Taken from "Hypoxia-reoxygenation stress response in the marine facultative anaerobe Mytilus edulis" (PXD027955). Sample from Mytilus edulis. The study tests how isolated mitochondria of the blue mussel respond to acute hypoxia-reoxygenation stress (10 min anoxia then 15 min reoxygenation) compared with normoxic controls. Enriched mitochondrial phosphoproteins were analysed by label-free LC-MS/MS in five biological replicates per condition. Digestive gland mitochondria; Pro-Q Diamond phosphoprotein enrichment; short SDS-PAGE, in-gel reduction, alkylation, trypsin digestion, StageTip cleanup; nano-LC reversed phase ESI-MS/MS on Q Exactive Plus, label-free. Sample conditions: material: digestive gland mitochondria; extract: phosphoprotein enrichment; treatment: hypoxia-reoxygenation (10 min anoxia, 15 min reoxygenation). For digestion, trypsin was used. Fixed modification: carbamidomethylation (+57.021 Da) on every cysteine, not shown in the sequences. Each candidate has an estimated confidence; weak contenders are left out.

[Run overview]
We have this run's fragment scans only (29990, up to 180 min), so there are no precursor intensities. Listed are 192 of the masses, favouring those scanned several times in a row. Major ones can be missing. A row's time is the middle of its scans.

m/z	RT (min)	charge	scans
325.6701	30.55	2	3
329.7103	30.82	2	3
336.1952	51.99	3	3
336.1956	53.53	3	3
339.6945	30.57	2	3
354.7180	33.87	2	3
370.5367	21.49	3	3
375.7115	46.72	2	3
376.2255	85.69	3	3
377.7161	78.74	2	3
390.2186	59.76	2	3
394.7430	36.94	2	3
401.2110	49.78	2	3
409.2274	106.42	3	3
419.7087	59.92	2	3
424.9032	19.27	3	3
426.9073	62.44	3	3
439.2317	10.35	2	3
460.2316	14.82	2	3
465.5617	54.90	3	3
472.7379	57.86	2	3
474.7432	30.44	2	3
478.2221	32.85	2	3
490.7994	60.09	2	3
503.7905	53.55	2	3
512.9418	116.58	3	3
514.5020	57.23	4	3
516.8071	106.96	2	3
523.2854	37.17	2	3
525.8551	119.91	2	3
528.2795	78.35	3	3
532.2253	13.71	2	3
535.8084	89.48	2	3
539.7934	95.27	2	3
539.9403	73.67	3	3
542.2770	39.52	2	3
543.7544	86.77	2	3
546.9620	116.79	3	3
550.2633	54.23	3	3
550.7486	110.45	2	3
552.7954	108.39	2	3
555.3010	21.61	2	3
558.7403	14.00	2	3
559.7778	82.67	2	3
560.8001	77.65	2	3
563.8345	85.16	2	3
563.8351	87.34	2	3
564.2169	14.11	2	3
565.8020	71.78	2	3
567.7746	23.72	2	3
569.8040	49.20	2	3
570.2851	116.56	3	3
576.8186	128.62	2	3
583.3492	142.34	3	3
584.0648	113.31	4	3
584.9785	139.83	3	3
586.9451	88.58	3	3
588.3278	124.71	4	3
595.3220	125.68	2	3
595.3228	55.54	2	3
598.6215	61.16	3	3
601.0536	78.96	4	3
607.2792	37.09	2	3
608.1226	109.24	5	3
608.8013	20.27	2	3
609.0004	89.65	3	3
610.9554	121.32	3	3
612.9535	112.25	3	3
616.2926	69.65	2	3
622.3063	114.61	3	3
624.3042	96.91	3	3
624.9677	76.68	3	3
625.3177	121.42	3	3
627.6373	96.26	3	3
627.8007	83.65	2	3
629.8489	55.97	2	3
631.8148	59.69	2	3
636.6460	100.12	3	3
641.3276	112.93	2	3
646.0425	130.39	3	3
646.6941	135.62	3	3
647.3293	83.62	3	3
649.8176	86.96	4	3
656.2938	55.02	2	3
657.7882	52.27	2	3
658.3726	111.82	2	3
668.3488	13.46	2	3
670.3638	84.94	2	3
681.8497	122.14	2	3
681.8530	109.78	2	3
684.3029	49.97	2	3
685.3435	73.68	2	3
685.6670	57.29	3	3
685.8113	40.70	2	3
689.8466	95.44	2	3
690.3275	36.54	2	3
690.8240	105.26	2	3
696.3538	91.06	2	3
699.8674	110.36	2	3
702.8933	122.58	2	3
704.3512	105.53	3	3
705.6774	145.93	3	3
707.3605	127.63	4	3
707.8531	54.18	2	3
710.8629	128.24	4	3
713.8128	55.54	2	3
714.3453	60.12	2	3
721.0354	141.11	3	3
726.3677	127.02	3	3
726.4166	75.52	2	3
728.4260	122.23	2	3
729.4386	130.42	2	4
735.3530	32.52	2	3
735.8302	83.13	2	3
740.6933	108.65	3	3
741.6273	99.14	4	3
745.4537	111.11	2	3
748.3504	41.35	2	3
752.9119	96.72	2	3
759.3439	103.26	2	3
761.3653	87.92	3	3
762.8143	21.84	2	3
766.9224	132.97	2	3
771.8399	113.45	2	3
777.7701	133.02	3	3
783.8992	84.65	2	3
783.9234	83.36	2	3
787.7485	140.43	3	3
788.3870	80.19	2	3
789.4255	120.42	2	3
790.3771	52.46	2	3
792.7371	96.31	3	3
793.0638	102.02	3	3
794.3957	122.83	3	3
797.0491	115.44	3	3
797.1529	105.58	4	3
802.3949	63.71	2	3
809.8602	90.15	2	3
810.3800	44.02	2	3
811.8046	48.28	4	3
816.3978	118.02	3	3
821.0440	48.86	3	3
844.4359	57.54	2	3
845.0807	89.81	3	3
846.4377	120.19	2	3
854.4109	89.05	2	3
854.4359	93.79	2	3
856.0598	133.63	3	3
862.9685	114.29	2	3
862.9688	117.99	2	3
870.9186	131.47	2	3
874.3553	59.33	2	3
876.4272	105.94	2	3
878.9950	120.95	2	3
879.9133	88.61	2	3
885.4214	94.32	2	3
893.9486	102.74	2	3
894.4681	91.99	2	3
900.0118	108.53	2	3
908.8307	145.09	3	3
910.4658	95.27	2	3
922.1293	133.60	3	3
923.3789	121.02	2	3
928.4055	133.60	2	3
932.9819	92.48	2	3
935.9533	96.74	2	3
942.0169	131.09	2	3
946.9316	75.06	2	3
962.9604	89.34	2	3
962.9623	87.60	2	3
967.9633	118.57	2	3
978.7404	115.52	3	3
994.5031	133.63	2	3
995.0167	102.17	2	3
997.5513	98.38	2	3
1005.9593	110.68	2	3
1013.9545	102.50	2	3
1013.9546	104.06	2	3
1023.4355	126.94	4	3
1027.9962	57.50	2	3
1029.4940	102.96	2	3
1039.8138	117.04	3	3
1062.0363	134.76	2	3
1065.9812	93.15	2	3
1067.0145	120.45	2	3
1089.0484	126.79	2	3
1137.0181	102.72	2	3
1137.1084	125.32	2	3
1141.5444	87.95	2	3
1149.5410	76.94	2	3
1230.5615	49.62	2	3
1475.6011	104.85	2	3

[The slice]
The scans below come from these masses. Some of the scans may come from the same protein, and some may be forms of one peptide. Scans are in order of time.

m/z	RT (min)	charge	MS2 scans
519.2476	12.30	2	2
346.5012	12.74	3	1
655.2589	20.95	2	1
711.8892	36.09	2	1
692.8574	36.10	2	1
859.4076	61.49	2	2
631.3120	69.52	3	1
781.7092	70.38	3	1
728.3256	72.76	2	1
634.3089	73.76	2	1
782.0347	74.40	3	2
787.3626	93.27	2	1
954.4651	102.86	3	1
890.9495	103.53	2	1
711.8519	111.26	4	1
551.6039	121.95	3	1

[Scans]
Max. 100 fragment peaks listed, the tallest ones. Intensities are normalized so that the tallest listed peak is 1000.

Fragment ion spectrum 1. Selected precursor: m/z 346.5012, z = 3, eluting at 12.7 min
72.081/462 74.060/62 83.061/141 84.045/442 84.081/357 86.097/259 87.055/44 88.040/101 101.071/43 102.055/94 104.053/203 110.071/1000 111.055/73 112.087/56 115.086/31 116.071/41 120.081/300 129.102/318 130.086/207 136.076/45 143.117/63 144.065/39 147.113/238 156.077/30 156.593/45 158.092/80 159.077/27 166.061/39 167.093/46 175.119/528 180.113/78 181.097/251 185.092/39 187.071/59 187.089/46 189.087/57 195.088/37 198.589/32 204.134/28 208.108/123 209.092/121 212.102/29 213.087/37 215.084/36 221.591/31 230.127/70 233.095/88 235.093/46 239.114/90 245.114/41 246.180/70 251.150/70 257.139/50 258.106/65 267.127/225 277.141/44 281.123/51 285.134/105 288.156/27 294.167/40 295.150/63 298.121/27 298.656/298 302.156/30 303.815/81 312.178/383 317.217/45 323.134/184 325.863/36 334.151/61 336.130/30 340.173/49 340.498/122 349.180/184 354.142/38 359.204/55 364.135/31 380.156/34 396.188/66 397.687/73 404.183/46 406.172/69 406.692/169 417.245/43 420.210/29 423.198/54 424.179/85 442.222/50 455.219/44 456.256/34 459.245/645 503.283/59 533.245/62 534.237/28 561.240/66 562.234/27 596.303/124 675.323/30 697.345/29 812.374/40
Peak identities:
- y1, 175.119
- y2, 312.178
- y2^2, 156.593
- y3, 459.245
- y3^2, 230.127
- y4, 596.303
- y4^2, 298.656
- y5, 697.345
- y5^2, 349.180
- y6, 812.374
- y6^2, 406.692
- y7^2, 455.219
- y7^3, 303.815
- y1-NH3, 158.092
- y2-H2O, 294.167
- y2-NH3, 295.150
- y3-NH3, 442.222
- y5-H2O^2, 340.173
- y6-H2O^2, 397.687
- b2-H2O, 208.108
- b2-NH3, 209.092
- b3-H2O, 323.134
- b4-H2O, 424.179
- b5-H2O, 561.240
- b5-H2O^2, 281.123
- a1, 101.071
- parent-H2O^3, 340.498
- internal-PD-CO, 185.092
- internal-PD, 213.087
- internal-TH, 239.114
- internal-HF-CO, 257.139
- internal-HF, 285.134
- internal-DTH-H2O, 336.130
- internal-DTH, 354.142
- Imm-T, 74.060
- Imm-Q-NH3, 84.045
- Imm-D, 88.040
- Imm-H, 110.071
- Imm-R-NH3, 112.087
- Imm-F, 120.081
Likeliest peptide: QPDTHFHR
P(correct): 0.99
From: Small ribosomal subunit protein uS10m (MEDL_7535, A0A8S3Q755)

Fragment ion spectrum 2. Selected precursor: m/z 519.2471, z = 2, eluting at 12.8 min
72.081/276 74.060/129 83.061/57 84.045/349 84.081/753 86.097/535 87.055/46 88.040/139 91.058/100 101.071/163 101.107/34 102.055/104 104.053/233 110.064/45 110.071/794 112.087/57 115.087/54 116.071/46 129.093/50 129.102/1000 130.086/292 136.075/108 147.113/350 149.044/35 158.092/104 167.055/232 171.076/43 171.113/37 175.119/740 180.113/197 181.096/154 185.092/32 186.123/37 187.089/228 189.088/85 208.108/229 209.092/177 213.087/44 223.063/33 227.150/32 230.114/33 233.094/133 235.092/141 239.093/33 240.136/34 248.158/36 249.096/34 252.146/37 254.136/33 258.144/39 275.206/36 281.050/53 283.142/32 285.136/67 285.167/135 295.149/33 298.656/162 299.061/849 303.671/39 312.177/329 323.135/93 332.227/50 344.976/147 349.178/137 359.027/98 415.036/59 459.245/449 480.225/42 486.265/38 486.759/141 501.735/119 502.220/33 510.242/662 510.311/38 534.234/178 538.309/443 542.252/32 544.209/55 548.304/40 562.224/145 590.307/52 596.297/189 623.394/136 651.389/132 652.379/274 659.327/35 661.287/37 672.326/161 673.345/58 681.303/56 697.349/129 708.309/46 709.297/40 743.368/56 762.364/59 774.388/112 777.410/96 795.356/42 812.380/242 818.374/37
The same neutral mass as scan 1, at another charge and at about the same time. Shared peaks include scan 1's y1, y2, y3, y4, y4^2, y5, y5^2 and y6.
Peak identities:
- y1, 175.119
- y2, 312.177
- y3, 459.245
- y4, 596.297
- y4^2, 298.656
- y5, 697.349
- y5^2, 349.178
- y6, 812.380
- y1-NH3, 158.092
- y2-NH3, 295.149
- y6-NH3, 795.356
- b2-H2O, 208.108
- b2-NH3, 209.092
- b3-H2O, 323.135
- b5-NH3, 562.224
- b6-H2O, 708.309
- b6-NH3, 709.297
- a1, 101.071
- parent-H2O^2, 510.242
- Imm-T, 74.060
- Imm-Q-NH3, 84.045
- Imm-D, 88.040
- Imm-H, 110.071
- Imm-R-NH3, 112.087
Likeliest peptide: QPDTHFHR
P(correct): 0.99
From: Small ribosomal subunit protein uS10m (MEDL_7535, A0A8S3Q755)

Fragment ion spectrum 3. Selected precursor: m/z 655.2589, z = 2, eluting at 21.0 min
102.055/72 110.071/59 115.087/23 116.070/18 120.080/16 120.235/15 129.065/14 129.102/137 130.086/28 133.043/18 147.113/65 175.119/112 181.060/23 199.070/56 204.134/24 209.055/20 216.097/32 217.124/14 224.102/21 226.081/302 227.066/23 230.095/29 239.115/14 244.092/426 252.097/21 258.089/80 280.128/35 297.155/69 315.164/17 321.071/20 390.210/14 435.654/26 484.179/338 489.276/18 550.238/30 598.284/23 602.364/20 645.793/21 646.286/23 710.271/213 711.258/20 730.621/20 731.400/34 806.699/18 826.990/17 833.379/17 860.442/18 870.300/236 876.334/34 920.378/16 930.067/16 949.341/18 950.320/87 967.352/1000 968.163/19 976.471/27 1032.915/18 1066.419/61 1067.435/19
Peak identities:
- y1, 175.119
- y3, 390.210
- y4, 550.238
- y5, 710.271
- y6, 870.300
- y6^2, 435.654
- y7, 967.352
- y7^2, 484.179
- y8, 1066.419
- b2, 244.092
- y7-H2O, 949.341
- y7-NH3, 950.320
- b2-H2O, 226.081
- b2-NH3, 227.066
- a1, 102.055
- a2, 216.097
- a3, 315.164
- internal-PC-CO, 230.095
- internal-PC, 258.089
- Imm-C(cam), 133.043
Likeliest peptide: ENVPCCCSQR
P(correct): 0.99
From: SLC17A5 (MEDL_4935, A0A8S3Q5I1)

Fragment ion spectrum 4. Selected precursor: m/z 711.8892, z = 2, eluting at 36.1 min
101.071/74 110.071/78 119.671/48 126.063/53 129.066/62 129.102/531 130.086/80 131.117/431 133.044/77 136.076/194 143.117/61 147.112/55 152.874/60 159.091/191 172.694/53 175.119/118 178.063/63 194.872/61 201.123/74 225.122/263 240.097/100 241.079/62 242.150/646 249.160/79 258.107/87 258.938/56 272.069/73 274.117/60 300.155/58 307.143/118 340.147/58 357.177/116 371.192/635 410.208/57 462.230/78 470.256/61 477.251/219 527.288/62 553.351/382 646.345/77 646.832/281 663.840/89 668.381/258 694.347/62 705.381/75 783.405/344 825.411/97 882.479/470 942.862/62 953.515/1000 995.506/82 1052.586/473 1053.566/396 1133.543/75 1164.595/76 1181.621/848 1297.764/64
Peak identities:
- y1, 147.112
- y4, 553.351
- y5, 668.381
- y6, 783.405
- y7, 882.479
- y8, 953.515
- y9, 1052.586
- y10, 1181.621
- b2, 242.150
- b3, 371.192
- b4, 470.256
- y1-H2O, 129.102
- y1-NH3, 130.086
- y10-NH3, 1164.595
- y11-H2O^2, 646.345
- y11-NH3^2, 646.832
- b2-NH3, 225.122
- internal-QE-H2O, 240.097
- internal-QE, 258.107
- internal-EVA, 300.155
- internal-QEV, 357.177
- Imm-Q, 101.071
- Imm-H, 110.071
Likeliest peptide: IQEVAVDDVHR(me)K
P(correct): 0.80
Other possibilities: IQEVAVDD(me)VHRK (0.05)
Localization is not certain.
From: SLC3A1 (MEDL_48134, A0A8S3TWK2)

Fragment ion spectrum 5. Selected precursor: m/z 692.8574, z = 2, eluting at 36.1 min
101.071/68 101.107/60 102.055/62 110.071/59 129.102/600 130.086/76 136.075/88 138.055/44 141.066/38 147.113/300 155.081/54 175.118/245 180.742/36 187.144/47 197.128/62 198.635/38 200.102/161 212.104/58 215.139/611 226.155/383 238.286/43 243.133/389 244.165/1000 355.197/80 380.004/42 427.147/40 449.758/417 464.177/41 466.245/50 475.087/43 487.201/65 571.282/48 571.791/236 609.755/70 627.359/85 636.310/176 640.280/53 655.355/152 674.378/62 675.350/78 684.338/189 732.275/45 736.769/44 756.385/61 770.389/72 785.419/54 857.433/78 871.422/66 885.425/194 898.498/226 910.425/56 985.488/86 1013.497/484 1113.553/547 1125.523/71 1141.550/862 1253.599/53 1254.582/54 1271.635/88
Peak identities:
- y1, 147.113
- y2, 244.165
- y6, 785.419
- y7, 898.498
- y7^2, 449.758
- y9^2, 571.791
- y10, 1271.635
- y10^2, 636.310
- b2, 243.133
- b4, 487.201
- b6, 756.385
- b7, 885.425
- b8, 1013.497
- b9, 1141.550
- b9^2, 571.282
- y1-H2O, 129.102
- y1-NH3, 130.086
- y2-H2O, 226.155
- y3-NH3, 355.197
- y10-H2O, 1253.599
- y10-NH3, 1254.582
- a2, 215.139
- a7, 857.433
- a8, 985.488
- a9, 1113.553
- parent-NH3^2, 684.338
- Imm-Q, 101.071
- Imm-K, 101.107
- Imm-E, 102.055
Likeliest peptide: LEEDIREQQPK
P(correct): 0.99
From: SLC7A4 (MEDL_59846, A0A8S3UUX1)

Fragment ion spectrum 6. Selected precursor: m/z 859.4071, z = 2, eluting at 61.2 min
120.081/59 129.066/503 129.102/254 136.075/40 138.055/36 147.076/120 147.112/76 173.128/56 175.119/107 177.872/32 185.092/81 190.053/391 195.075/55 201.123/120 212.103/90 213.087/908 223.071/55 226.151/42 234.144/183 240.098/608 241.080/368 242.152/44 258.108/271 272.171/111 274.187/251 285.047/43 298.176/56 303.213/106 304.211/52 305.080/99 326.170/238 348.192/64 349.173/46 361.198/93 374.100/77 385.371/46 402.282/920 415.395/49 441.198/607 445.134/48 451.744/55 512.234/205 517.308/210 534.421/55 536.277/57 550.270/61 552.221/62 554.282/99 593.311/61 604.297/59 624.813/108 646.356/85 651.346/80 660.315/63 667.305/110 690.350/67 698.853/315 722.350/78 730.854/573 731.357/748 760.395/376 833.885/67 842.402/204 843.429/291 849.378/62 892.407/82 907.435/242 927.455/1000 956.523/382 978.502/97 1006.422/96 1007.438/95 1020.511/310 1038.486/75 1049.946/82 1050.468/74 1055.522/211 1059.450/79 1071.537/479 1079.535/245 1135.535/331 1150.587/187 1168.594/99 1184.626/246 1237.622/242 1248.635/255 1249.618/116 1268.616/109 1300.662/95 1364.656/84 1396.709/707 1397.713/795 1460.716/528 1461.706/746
Peak identities:
- y1, 147.112
- y2, 303.213
- y3, 402.282
- y4, 517.308
- y5, 646.356
- y6, 760.395
- y7, 907.435
- y8, 1020.511
- y9, 1135.535
- y10, 1248.635
- y10^2, 624.813
- y12, 1460.716
- y12^2, 730.854
- b2, 258.108
- y1-H2O, 129.102
- y7-CH4SO, 843.429
- y9-CH4SO, 1071.537
- y10-CH4SO, 1184.626
- y12-CH4SO, 1396.709
- y12-CH4SO^2, 698.853
- y12-NH3^2, 722.350
- b2-H2O, 240.098
- b2-NH3, 241.080
- internal-PDL, 326.170
- internal-PDLD, 441.198
- internal-PDLDL, 554.282
- y12^2 iso1, 731.357
- y12-CH4SO iso1, 1397.713
Likeliest peptide: EQPDLDLM(ox)NEDVRK
P(correct): 0.99
From: SLC3A1 (MEDL_48134, A0A8S3TWK2)

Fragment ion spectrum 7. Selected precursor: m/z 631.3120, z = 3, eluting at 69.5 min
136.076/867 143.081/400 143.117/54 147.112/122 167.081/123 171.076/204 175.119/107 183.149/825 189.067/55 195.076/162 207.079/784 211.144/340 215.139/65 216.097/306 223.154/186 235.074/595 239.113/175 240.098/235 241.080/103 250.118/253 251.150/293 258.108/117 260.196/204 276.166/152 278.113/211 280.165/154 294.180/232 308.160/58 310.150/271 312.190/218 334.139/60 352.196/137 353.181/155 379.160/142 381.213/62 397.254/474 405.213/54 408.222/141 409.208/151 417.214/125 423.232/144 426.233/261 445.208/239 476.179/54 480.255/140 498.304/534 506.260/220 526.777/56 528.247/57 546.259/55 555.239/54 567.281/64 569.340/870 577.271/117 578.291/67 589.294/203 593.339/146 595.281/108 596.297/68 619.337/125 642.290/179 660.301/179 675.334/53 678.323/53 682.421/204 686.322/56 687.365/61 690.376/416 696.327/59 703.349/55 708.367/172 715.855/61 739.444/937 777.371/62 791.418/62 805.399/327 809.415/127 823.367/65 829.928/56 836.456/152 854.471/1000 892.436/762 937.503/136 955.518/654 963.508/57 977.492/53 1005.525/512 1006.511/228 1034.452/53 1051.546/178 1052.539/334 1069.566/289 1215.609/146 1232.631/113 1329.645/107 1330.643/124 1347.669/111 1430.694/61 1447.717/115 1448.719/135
Peak identities:
- y1, 147.112
- y2, 260.196
- y3, 397.254
- y4, 498.304
- y5, 569.340
- y6, 682.421
- y7, 739.444
- y8, 854.471
- y9, 955.518
- y10, 1069.566
- y11, 1232.631
- y13, 1447.717
- b2, 235.074
- b4, 445.208
- b5, 546.259
- b6, 660.301
- b7, 823.367
- y5-H2O^2, 276.166
- y8-H2O, 836.456
- y9-H2O, 937.503
- y10-H2O, 1051.546
- y10-NH3, 1052.539
- y10-NH3^2, 526.777
- y11-NH3, 1215.609
- y12-NH3, 1329.645
- y13-NH3, 1430.694
- y13-NH3^2, 715.855
- b2-CH4SO, 171.076
- b4-CH4SO, 381.213
- b5-H2O, 528.247
- b6-H2O, 642.290
- a2, 207.079
- a4, 417.214
- internal-PI-CO, 183.149
- internal-PI, 211.144
- internal-IT, 215.139
- internal-TN, 216.097
- internal-HL-CO, 223.154
- internal-TH, 239.113
- internal-NY-CO, 250.118
- internal-HL, 251.150
- internal-NY, 278.113
- internal-PIT-H2O, 294.180
- internal-ATH, 310.150
- internal-PIT, 312.190
- internal-THL, 352.196
- internal-TNY, 379.160
- internal-LATH, 423.232
- internal-PITN, 426.233
- internal-PITNY, 589.294
- Imm-Y, 136.076
- y12-NH3 iso1, 1330.643
- y13 iso1, 1448.719
Likeliest peptide: M(ox)SPITNYNTN(deam)GLATHLK
P(correct): 0.99
From: SLC3A1 (MEDL_48134, A0A8S3TWK2)

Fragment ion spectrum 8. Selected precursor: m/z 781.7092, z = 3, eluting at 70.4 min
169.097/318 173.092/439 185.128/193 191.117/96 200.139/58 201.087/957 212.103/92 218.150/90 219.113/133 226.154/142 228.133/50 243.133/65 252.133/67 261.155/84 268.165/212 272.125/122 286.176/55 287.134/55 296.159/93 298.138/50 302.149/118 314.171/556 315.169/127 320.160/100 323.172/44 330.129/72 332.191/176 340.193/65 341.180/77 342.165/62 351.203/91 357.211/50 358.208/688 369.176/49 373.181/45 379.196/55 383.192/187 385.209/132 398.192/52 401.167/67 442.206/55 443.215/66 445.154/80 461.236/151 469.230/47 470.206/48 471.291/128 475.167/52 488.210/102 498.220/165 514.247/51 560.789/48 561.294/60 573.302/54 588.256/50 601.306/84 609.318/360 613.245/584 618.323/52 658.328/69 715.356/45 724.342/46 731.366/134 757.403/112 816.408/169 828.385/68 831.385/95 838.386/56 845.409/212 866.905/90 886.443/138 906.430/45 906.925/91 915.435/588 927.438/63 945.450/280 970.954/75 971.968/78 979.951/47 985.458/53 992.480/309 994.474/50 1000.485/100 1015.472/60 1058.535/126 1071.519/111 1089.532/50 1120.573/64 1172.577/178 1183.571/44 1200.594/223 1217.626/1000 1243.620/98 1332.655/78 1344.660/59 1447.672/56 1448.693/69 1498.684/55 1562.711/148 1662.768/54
Peak identities:
- y2, 218.150
- y3, 332.191
- y4, 461.236
- y7, 731.366
- y8, 845.409
- y9, 992.480
- y10, 1120.573
- y10^2, 560.789
- y11, 1217.626
- y11^2, 609.318
- y12, 1332.655
- y13, 1447.672
- y13^2, 724.342
- y14, 1562.711
- y15^2, 831.385
- y16^2, 866.905
- y17^2, 915.435
- y18^2, 979.951
- y19^2, 1015.472
- b2, 201.087
- b3, 314.171
- b4, 385.209
- b5, 514.247
- b14, 1498.684
- y2-H2O, 200.139
- y3-NH3, 315.169
- y8-NH3, 828.385
- y11-NH3, 1200.594
- y17-H2O^2, 906.430
- y17-NH3^2, 906.925
- y18-H2O^2, 970.954
- b3-H2O, 296.159
- a2, 173.092
- a3, 286.176
- a4, 357.211
- internal-PA, 169.097
- internal-LA, 185.128
- internal-PK, 226.154
- internal-EL, 243.133
- internal-PAV, 268.165
- internal-AEP, 298.138
- internal-VDD, 330.129
- internal-DPK, 341.180
- internal-AEPA, 369.176
- internal-PAVD, 383.192
- internal-AVDD, 401.167
- internal-ELAE, 443.215
- internal-VDDD, 445.154
- internal-PAVDD, 498.220
- internal-PAVDDD, 613.245
- internal-PKFNGN, 658.328
- y10^2 iso1, 561.294
Likeliest peptide: AELAEPAVDDDPKFNGNVENAK
P(correct): 0.99
From: SLC3A1 (MEDL_48134, A0A8S3TWK2)

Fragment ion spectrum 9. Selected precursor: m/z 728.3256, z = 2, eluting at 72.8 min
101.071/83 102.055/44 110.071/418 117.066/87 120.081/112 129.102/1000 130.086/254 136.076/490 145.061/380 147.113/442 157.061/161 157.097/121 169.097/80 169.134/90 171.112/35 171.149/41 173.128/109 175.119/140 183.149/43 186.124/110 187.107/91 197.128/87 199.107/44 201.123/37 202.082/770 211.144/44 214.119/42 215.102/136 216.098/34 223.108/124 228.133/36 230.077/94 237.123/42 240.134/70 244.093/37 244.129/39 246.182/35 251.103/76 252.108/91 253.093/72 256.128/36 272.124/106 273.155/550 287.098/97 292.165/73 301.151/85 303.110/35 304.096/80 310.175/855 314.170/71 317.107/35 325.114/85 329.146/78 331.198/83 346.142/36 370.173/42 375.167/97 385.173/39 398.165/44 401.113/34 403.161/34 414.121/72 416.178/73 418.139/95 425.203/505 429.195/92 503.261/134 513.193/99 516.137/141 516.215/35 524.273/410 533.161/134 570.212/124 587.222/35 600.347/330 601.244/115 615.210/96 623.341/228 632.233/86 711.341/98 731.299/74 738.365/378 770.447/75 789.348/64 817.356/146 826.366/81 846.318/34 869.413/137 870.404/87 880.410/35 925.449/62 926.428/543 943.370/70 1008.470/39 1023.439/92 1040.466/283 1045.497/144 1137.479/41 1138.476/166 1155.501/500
Peak identities:
- y1, 147.113
- y2, 310.175
- y3, 425.203
- y4, 524.273
- y5, 623.341
- y6, 738.365
- y7, 869.413
- y8, 926.428
- y9, 1040.466
- y10, 1155.501
- b2, 145.061
- b3, 202.082
- b4, 301.151
- b5, 416.178
- y1-H2O, 129.102
- y1-NH3, 130.086
- y2-H2O, 292.165
- y9-NH3, 1023.439
- y10-H2O, 1137.479
- y10-NH3, 1138.476
- b5-H2O, 398.165
- b6-NH3, 513.193
- b7-NH3, 570.212
- a2, 117.066
- a4, 273.155
- internal-GV, 157.097
- internal-VD-CO, 187.107
- internal-GGV, 214.119
- internal-VD, 215.102
- internal-DN, 230.077
- internal-GVD, 272.124
- internal-DNG, 287.098
- internal-NGM, 303.110
- internal-GMD, 304.096
- internal-DVV, 314.170
- internal-VDN, 329.146
- internal-MDV, 346.142
- internal-GMDV, 403.161
- internal-DNGM, 418.139
- internal-DVVD, 429.195
- Imm-Y, 136.076
Likeliest peptide: SGGVDNGMDVVDYK
P(correct): 0.99
From: SLC3A1 (MEDL_48134, A0A8S3TWK2)

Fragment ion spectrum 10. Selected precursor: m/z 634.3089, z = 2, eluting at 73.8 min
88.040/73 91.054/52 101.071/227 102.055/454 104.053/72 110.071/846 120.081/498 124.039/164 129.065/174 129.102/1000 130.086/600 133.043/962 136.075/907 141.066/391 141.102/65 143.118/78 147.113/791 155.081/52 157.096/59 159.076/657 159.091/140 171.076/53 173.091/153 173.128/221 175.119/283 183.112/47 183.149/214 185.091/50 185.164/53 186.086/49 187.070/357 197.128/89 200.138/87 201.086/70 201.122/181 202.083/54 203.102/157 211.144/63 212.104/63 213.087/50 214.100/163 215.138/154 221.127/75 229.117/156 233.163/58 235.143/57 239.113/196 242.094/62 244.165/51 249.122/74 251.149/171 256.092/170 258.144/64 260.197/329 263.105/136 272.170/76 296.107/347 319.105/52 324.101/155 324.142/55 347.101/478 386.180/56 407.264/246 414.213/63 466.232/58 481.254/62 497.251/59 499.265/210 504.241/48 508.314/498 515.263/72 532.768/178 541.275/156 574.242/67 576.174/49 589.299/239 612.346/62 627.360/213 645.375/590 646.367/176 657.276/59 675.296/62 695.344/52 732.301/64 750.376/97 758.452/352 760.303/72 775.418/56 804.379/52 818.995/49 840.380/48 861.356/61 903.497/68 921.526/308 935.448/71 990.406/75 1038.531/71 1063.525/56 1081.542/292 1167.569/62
Peak identities:
- y1, 147.113
- y2, 260.197
- y3, 407.264
- y4, 508.314
- y5, 645.375
- y6, 758.452
- y7, 921.526
- y8, 1081.542
- y8^2, 541.275
- b2, 187.070
- b3, 347.101
- b6, 760.303
- b7, 861.356
- y1-H2O, 129.102
- y1-NH3, 130.086
- y5-H2O, 627.360
- y7-H2O, 903.497
- y8-H2O, 1063.525
- y8-NH3^2, 532.768
- b8-H2O, 990.406
- a2, 159.076
- a3, 319.105
- internal-TF-CO, 221.127
- internal-HT, 239.113
- internal-TF, 249.122
- internal-LH, 251.149
- internal-CY-CO, 296.107
- internal-CY, 324.101
- internal-HTF, 386.180
- internal-YLH, 414.213
- internal-LHTF, 499.265
- internal-YLHT, 515.263
- internal-CYLH, 574.242
- Imm-E, 102.055
- Imm-H, 110.071
- Imm-F, 120.081
- Imm-C(cam), 133.043
- Imm-Y, 136.075
Likeliest peptide: GECYLHTFLK
P(correct): 0.99
From: SLC3A1 (MEDL_48134, A0A8S3TWK2)

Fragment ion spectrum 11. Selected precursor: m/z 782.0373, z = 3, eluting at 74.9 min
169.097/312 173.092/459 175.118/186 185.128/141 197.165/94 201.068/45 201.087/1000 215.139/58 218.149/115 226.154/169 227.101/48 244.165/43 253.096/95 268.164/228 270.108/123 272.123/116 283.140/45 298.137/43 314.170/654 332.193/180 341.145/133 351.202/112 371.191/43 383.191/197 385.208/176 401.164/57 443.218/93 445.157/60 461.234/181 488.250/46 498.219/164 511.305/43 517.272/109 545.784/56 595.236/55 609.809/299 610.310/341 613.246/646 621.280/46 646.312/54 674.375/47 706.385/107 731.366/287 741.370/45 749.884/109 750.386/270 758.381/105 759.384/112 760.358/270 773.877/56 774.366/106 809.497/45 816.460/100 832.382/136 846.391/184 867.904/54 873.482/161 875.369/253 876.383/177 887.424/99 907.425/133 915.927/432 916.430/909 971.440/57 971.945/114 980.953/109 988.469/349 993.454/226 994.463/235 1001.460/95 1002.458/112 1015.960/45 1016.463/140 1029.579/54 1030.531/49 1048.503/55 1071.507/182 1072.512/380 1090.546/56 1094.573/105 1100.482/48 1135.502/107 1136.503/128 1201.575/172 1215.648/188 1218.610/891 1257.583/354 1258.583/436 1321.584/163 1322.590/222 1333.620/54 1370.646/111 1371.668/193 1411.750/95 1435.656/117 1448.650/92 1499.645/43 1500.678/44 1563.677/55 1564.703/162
Relative to scan 8, the neutral mass is about 0.98 Da heavier. The peaks in common include scan 8's b2, b3, b4, y2, y3, y4 and y7. Shifted by that mass, divided by the ion's charge: scan 8's y8 to 846.391, y9 to 993.454, y11 to 1218.610, y11^2 to 609.809, y12 to 1333.620.
Peak identities:
- y2, 218.149
- y3, 332.193
- y4, 461.234
- y7, 731.366
- y8, 846.391
- y9, 993.454
- y11, 1218.610
- y11^2, 609.809
- y12, 1333.620
- y13, 1448.650
- y14, 1563.677
- y17^2, 915.927
- y19^2, 1015.960
- y20^2, 1072.512
- b2, 201.087
- b3, 314.170
- b4, 385.208
- y4-H2O, 443.218
- y11-NH3, 1201.575
- y17-NH3^2, 907.425
- y18-H2O^2, 971.440
- y18-NH3^2, 971.945
- a2, 173.092
- internal-PAV, 268.164
- internal-AEP, 298.137
- internal-PAVD, 383.191
- internal-AVDD, 401.164
- internal-VDDD, 445.157
- internal-DPKF, 488.250
- internal-PAVDD, 498.219
- internal-PAVDDD, 613.246
- y11^2 iso1, 610.310
- y17^2 iso1, 916.430
- y9 iso1, 994.463
Likeliest peptide: AELAEPAVDDDPKFN(deam)GNVENAK
P(correct): 0.99
From: SLC3A1 (MEDL_48134, A0A8S3TWK2)

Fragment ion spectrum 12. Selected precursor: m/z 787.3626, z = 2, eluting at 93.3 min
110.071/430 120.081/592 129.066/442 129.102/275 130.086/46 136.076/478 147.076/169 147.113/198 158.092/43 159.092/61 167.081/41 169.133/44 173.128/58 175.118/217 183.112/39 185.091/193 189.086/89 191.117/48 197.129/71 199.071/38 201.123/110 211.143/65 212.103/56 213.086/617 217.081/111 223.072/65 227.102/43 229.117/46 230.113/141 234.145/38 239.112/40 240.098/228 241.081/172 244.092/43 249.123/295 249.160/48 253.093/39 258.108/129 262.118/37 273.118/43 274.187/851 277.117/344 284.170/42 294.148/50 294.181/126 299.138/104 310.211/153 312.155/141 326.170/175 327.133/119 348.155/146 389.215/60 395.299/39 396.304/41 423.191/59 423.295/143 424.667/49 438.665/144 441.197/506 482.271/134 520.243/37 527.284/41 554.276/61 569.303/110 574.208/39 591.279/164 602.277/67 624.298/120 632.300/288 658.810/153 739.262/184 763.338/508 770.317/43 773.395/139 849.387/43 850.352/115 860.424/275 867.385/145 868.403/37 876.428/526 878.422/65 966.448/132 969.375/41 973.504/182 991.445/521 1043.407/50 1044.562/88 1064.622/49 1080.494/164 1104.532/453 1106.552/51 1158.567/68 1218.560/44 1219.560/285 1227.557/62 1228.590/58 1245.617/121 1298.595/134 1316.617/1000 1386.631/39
Relative to scan 6, this peptide measures about 144.09 Da lighter. Recurring here: scan 6's b2. Shifted by that mass: that scan's y7 to 763.338 (y6 here), y8 to 876.428 (y7 here), y9 to 991.445 (y8 here), y10 to 1104.532 (y9 here), y12 to 1316.617 (y11 here).
Peak identities:
- y1, 175.118
- y2, 274.187
- y3, 389.215
- y5, 632.300
- y6, 763.338
- y7, 876.428
- y8, 991.445
- y9, 1104.532
- y10, 1219.560
- y11, 1316.617
- y11^2, 658.810
- b2, 258.108
- y1-NH3, 158.092
- y11-H2O, 1298.595
- b2-H2O, 240.098
- b2-NH3, 241.081
- a2, 230.113
- internal-PDL, 326.170
- internal-PDLD, 441.197
Likeliest peptide: EQPDLDLMNEDVR
P(correct): 0.99
From: SLC3A1 (MEDL_48134, A0A8S3TWK2)

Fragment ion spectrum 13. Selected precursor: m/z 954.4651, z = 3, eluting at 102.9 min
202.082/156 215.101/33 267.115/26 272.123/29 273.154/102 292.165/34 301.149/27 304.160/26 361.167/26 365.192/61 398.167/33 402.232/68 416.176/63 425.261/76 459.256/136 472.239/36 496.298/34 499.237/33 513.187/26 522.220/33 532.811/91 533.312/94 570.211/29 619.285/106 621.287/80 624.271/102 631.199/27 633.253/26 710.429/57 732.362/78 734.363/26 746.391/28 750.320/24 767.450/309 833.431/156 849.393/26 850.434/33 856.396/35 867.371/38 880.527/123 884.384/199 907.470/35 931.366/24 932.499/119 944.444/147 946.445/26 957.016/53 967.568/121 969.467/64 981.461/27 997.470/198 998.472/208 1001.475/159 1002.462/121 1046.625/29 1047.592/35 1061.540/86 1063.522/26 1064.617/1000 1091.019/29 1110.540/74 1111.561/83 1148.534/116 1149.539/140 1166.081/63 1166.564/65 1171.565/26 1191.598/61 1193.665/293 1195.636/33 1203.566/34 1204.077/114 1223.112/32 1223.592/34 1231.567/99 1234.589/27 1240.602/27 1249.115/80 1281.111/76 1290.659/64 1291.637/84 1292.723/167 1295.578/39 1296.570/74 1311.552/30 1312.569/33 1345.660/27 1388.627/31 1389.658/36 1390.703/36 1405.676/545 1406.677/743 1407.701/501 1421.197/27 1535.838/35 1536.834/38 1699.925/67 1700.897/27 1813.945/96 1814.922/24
Relative to scan 9, the neutral mass is about 1405.74 Da heavier. The peaks in common include that scan's b3, b4 and b5.
Peak identities:
- y3, 425.261
- y4, 496.298
- y6, 710.429
- y7, 767.450
- y8, 880.527
- y9, 967.568
- y10, 1064.617
- y10^2, 532.811
- y11, 1193.665
- y12, 1292.723
- y14, 1535.838
- y16, 1813.945
- y16^2, 907.470
- y17^2, 957.016
- y21^2, 1166.081
- y22^2, 1223.592
- y23^2, 1281.111
- b3, 202.082
- b4, 301.149
- b5, 416.176
- y10-NH3, 1047.592
- y22-CH4SO^2, 1191.598
- y23-CH4SO^2, 1249.115
- b5-H2O, 398.167
- b6-H2O, 513.187
- b7-H2O, 570.211
- a4, 273.154
- internal-GVD, 272.123
- internal-KDVE, 472.239
- internal-DYKD, 522.220
- y10^2 iso1, 533.312
- y14 iso1, 1536.834
Likeliest peptide: SGGVDN(deam)GM(ox)DVVDYKDVEPSLGTLAHIR
P(correct): 0.70
Other possibilities: SGGVDNGM(ox)DVVDYKDVEPSLGTLAHIR via the M+1 peak (0.15)
Either deamidation, or the instrument picked a heavier isotope.
From: SLC3A1 (MEDL_48134, A0A8S3TWK2)

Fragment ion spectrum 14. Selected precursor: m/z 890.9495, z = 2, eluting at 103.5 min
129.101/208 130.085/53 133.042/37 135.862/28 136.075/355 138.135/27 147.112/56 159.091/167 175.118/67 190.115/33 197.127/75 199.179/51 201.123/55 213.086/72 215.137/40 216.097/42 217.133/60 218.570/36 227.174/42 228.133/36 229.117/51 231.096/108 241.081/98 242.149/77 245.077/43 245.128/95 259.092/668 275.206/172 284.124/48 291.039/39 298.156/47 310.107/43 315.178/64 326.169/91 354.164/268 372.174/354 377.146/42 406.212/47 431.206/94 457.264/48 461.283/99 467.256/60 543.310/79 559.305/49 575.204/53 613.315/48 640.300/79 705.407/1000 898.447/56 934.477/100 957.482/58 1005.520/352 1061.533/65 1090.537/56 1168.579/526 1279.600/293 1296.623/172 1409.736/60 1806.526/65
Peak identities:
- y1, 147.112
- y2, 275.206
- y3, 461.283
- y5, 705.407
- y7, 934.477
- y8, 1005.520
- y9, 1168.579
- y10, 1296.623
- y11, 1409.736
- b2, 259.092
- b3, 372.174
- b5, 613.315
- y1-H2O, 129.101
- y1-NH3, 130.085
- y10-NH3, 1279.600
- y10-NH3^2, 640.300
- b2-H2O, 241.081
- b3-H2O, 354.164
- b4-H2O, 467.256
- a2, 231.096
- internal-LL-CO, 199.179
- internal-DP, 213.086
- internal-PF-CO, 217.133
- internal-LL, 227.174
- internal-LQ, 242.149
- internal-PF, 245.128
- internal-WK, 315.178
- internal-PFW, 431.206
- internal-PFWK, 559.305
- Imm-Y, 136.075
- Imm-W, 159.091
Likeliest peptide: EELLQYANDPFWKK
P(correct): 0.99
From: SLC3A1 (MEDL_48134, A0A8S3TWK2)

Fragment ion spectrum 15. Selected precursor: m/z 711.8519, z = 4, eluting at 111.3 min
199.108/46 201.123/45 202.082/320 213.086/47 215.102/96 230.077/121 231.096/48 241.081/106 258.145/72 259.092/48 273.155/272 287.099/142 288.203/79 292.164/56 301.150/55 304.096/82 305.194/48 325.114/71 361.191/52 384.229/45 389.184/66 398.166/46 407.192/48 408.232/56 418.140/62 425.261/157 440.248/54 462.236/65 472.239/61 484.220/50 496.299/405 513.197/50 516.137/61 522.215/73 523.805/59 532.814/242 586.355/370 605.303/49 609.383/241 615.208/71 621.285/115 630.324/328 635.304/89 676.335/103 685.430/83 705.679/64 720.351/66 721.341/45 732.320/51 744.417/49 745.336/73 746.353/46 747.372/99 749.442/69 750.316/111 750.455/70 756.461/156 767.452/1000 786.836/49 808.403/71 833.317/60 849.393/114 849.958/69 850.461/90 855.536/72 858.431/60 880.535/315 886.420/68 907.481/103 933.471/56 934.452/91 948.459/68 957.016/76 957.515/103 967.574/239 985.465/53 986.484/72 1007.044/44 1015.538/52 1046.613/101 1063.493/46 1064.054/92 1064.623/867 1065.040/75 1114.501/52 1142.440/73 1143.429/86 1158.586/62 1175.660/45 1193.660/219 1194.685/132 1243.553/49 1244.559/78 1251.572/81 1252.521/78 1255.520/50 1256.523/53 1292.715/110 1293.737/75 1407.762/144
Peak identities:
- y2, 288.203
- y3, 425.261
- y4, 496.299
- y5, 609.383
- y5^2, 305.194
- y7, 767.452
- y7^2, 384.229
- y8, 880.535
- y9, 967.574
- y10, 1064.623
- y10^2, 532.814
- y11, 1193.660
- y13, 1407.762
- y15^2, 849.958
- y16^2, 907.481
- y17^2, 957.016
- y19^2, 1064.054
- b3, 202.082
- b4, 301.150
- b9, 833.317
- y3-NH3, 408.232
- y7-H2O, 749.442
- y10-H2O, 1046.613
- y10-H2O^2, 523.805
- y11-H2O, 1175.660
- b5-H2O, 398.166
- b6-NH3, 513.197
- a4, 273.155
- internal-SL, 201.123
- internal-VD, 215.102
- internal-DN, 230.077
- internal-SLG, 258.145
- internal-DNG, 287.099
- internal-YK, 292.164
- internal-GMD, 304.096
- internal-DYK, 407.192
- internal-DNGM, 418.140
- internal-KDVE, 472.239
- internal-DYKD, 522.215
- y15^2 iso1, 850.461
- y17^2 iso1, 957.515
Likeliest peptide: SGGVDNGMDVVDYKDVEPSLGTLAHIR
P(correct): 0.99
From: SLC3A1 (MEDL_48134, A0A8S3TWK2)

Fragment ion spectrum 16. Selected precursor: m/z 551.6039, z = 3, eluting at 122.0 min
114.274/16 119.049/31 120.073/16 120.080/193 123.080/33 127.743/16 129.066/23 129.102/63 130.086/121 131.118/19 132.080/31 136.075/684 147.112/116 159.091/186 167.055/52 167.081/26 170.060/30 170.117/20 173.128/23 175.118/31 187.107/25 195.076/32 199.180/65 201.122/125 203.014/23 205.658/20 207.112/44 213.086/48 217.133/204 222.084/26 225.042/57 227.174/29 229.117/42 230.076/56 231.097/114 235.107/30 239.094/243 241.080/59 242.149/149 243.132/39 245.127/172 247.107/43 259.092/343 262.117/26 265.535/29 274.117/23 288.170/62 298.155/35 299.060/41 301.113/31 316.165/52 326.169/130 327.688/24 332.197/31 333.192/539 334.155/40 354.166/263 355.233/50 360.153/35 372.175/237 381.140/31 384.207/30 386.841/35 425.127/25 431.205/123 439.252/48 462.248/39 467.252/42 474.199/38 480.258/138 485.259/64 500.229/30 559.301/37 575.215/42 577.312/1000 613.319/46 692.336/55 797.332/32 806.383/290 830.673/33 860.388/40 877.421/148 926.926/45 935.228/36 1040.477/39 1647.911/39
Compared with scan 14, this peptide measures about 128.09 Da lighter. The peaks in common include that scan's b2, b3, b5 and y1. Shifted by that mass: that scan's y3 to 333.192 (y2 here), y5 to 577.312 (y4 here), y7 to 806.383 (y6 here), y8 to 877.421 (y7 here), y9 to 1040.477 (y8 here).
Peak identities:
- y1, 147.112
- y2, 333.192
- y3, 480.258
- y4, 577.312
- y5, 692.336
- y6, 806.383
- y7, 877.421
- y8, 1040.477
- b2, 259.092
- b3, 372.175
- b4, 485.259
- b5, 613.319
- y1-H2O, 129.102
- y1-NH3, 130.086
- y2-NH3, 316.165
- y3-H2O, 462.248
- y4-H2O, 559.301
- y7-NH3, 860.388
- b2-H2O, 241.080
- b3-H2O, 354.166
- b4-H2O, 467.252
- a2, 231.097
- internal-LL-CO, 199.180
- internal-YA-CO, 207.112
- internal-DP, 213.086
- internal-PF-CO, 217.133
- internal-LL, 227.174
- internal-ND, 230.076
- internal-YA, 235.107
- internal-LQ, 242.149
- internal-EL, 243.132
- internal-PF, 245.127
- internal-AND, 301.113
- internal-FW, 334.155
- internal-LLQ, 355.233
- internal-DPF, 360.153
- internal-PFW, 431.205
- internal-NDPF, 474.199
- Imm-F, 120.080
- Imm-Y, 136.075
- Imm-W, 159.091
Likeliest peptide: EELLQYANDPFWK
P(correct): 0.99
From: SLC3A1 (MEDL_48134, A0A8S3TWK2)

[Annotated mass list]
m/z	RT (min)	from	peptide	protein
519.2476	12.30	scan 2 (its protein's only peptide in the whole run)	QPDTHFHR	Small ribosomal subunit protein uS10m (A0A8S3Q755) (rests on one peptide)
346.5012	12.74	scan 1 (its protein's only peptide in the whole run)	QPDTHFHR	Small ribosomal subunit protein uS10m (A0A8S3Q755) (rests on one peptide)
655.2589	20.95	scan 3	ENVPCCCSQR	SLC17A5 (A0A8S3Q5I1)
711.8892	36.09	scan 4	IQEVAVDDVHR(me)K (site uncertain)	SLC3A1 (A0A8S3TWK2)
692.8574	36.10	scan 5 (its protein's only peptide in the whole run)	LEEDIREQQPK	SLC7A4 (A0A8S3UUX1) (rests on one peptide)
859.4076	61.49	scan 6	EQPDLDLM(ox)NEDVRK	SLC3A1 (A0A8S3TWK2)
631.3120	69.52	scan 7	M(ox)SPITNYNTN(deam)GLATHLK	SLC3A1 (A0A8S3TWK2)
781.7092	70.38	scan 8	AELAEPAVDDDPKFNGNVENAK	SLC3A1 (A0A8S3TWK2)
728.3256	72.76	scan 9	SGGVDNGMDVVDYK	SLC3A1 (A0A8S3TWK2)
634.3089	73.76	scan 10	GECYLHTFLK	SLC3A1 (A0A8S3TWK2)
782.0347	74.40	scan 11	AELAEPAVDDDPKFN(deam)GNVENAK	SLC3A1 (A0A8S3TWK2)
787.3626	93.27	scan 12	EQPDLDLMNEDVR	SLC3A1 (A0A8S3TWK2)
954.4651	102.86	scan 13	SGGVDN(deam)GM(ox)DVVDYKDVEPSLGTLAHIR (uncertain)	SLC3A1 (A0A8S3TWK2)
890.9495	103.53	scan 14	EELLQYANDPFWKK	SLC3A1 (A0A8S3TWK2)
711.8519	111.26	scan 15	SGGVDNGMDVVDYKDVEPSLGTLAHIR	SLC3A1 (A0A8S3TWK2)
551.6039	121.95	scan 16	EELLQYANDPFWK	SLC3A1 (A0A8S3TWK2)

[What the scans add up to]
- Scans 4, 6, 7, 8, 9, 10, 11, 12, 13, 14, 15 and 16: 10 peptides of SLC3A1 (MEDL_48134, A0A8S3TWK2). These scans cover residues 15-36, 64-77, 175-201, 274-297, 427-443 and 446-457 of its 678 residues.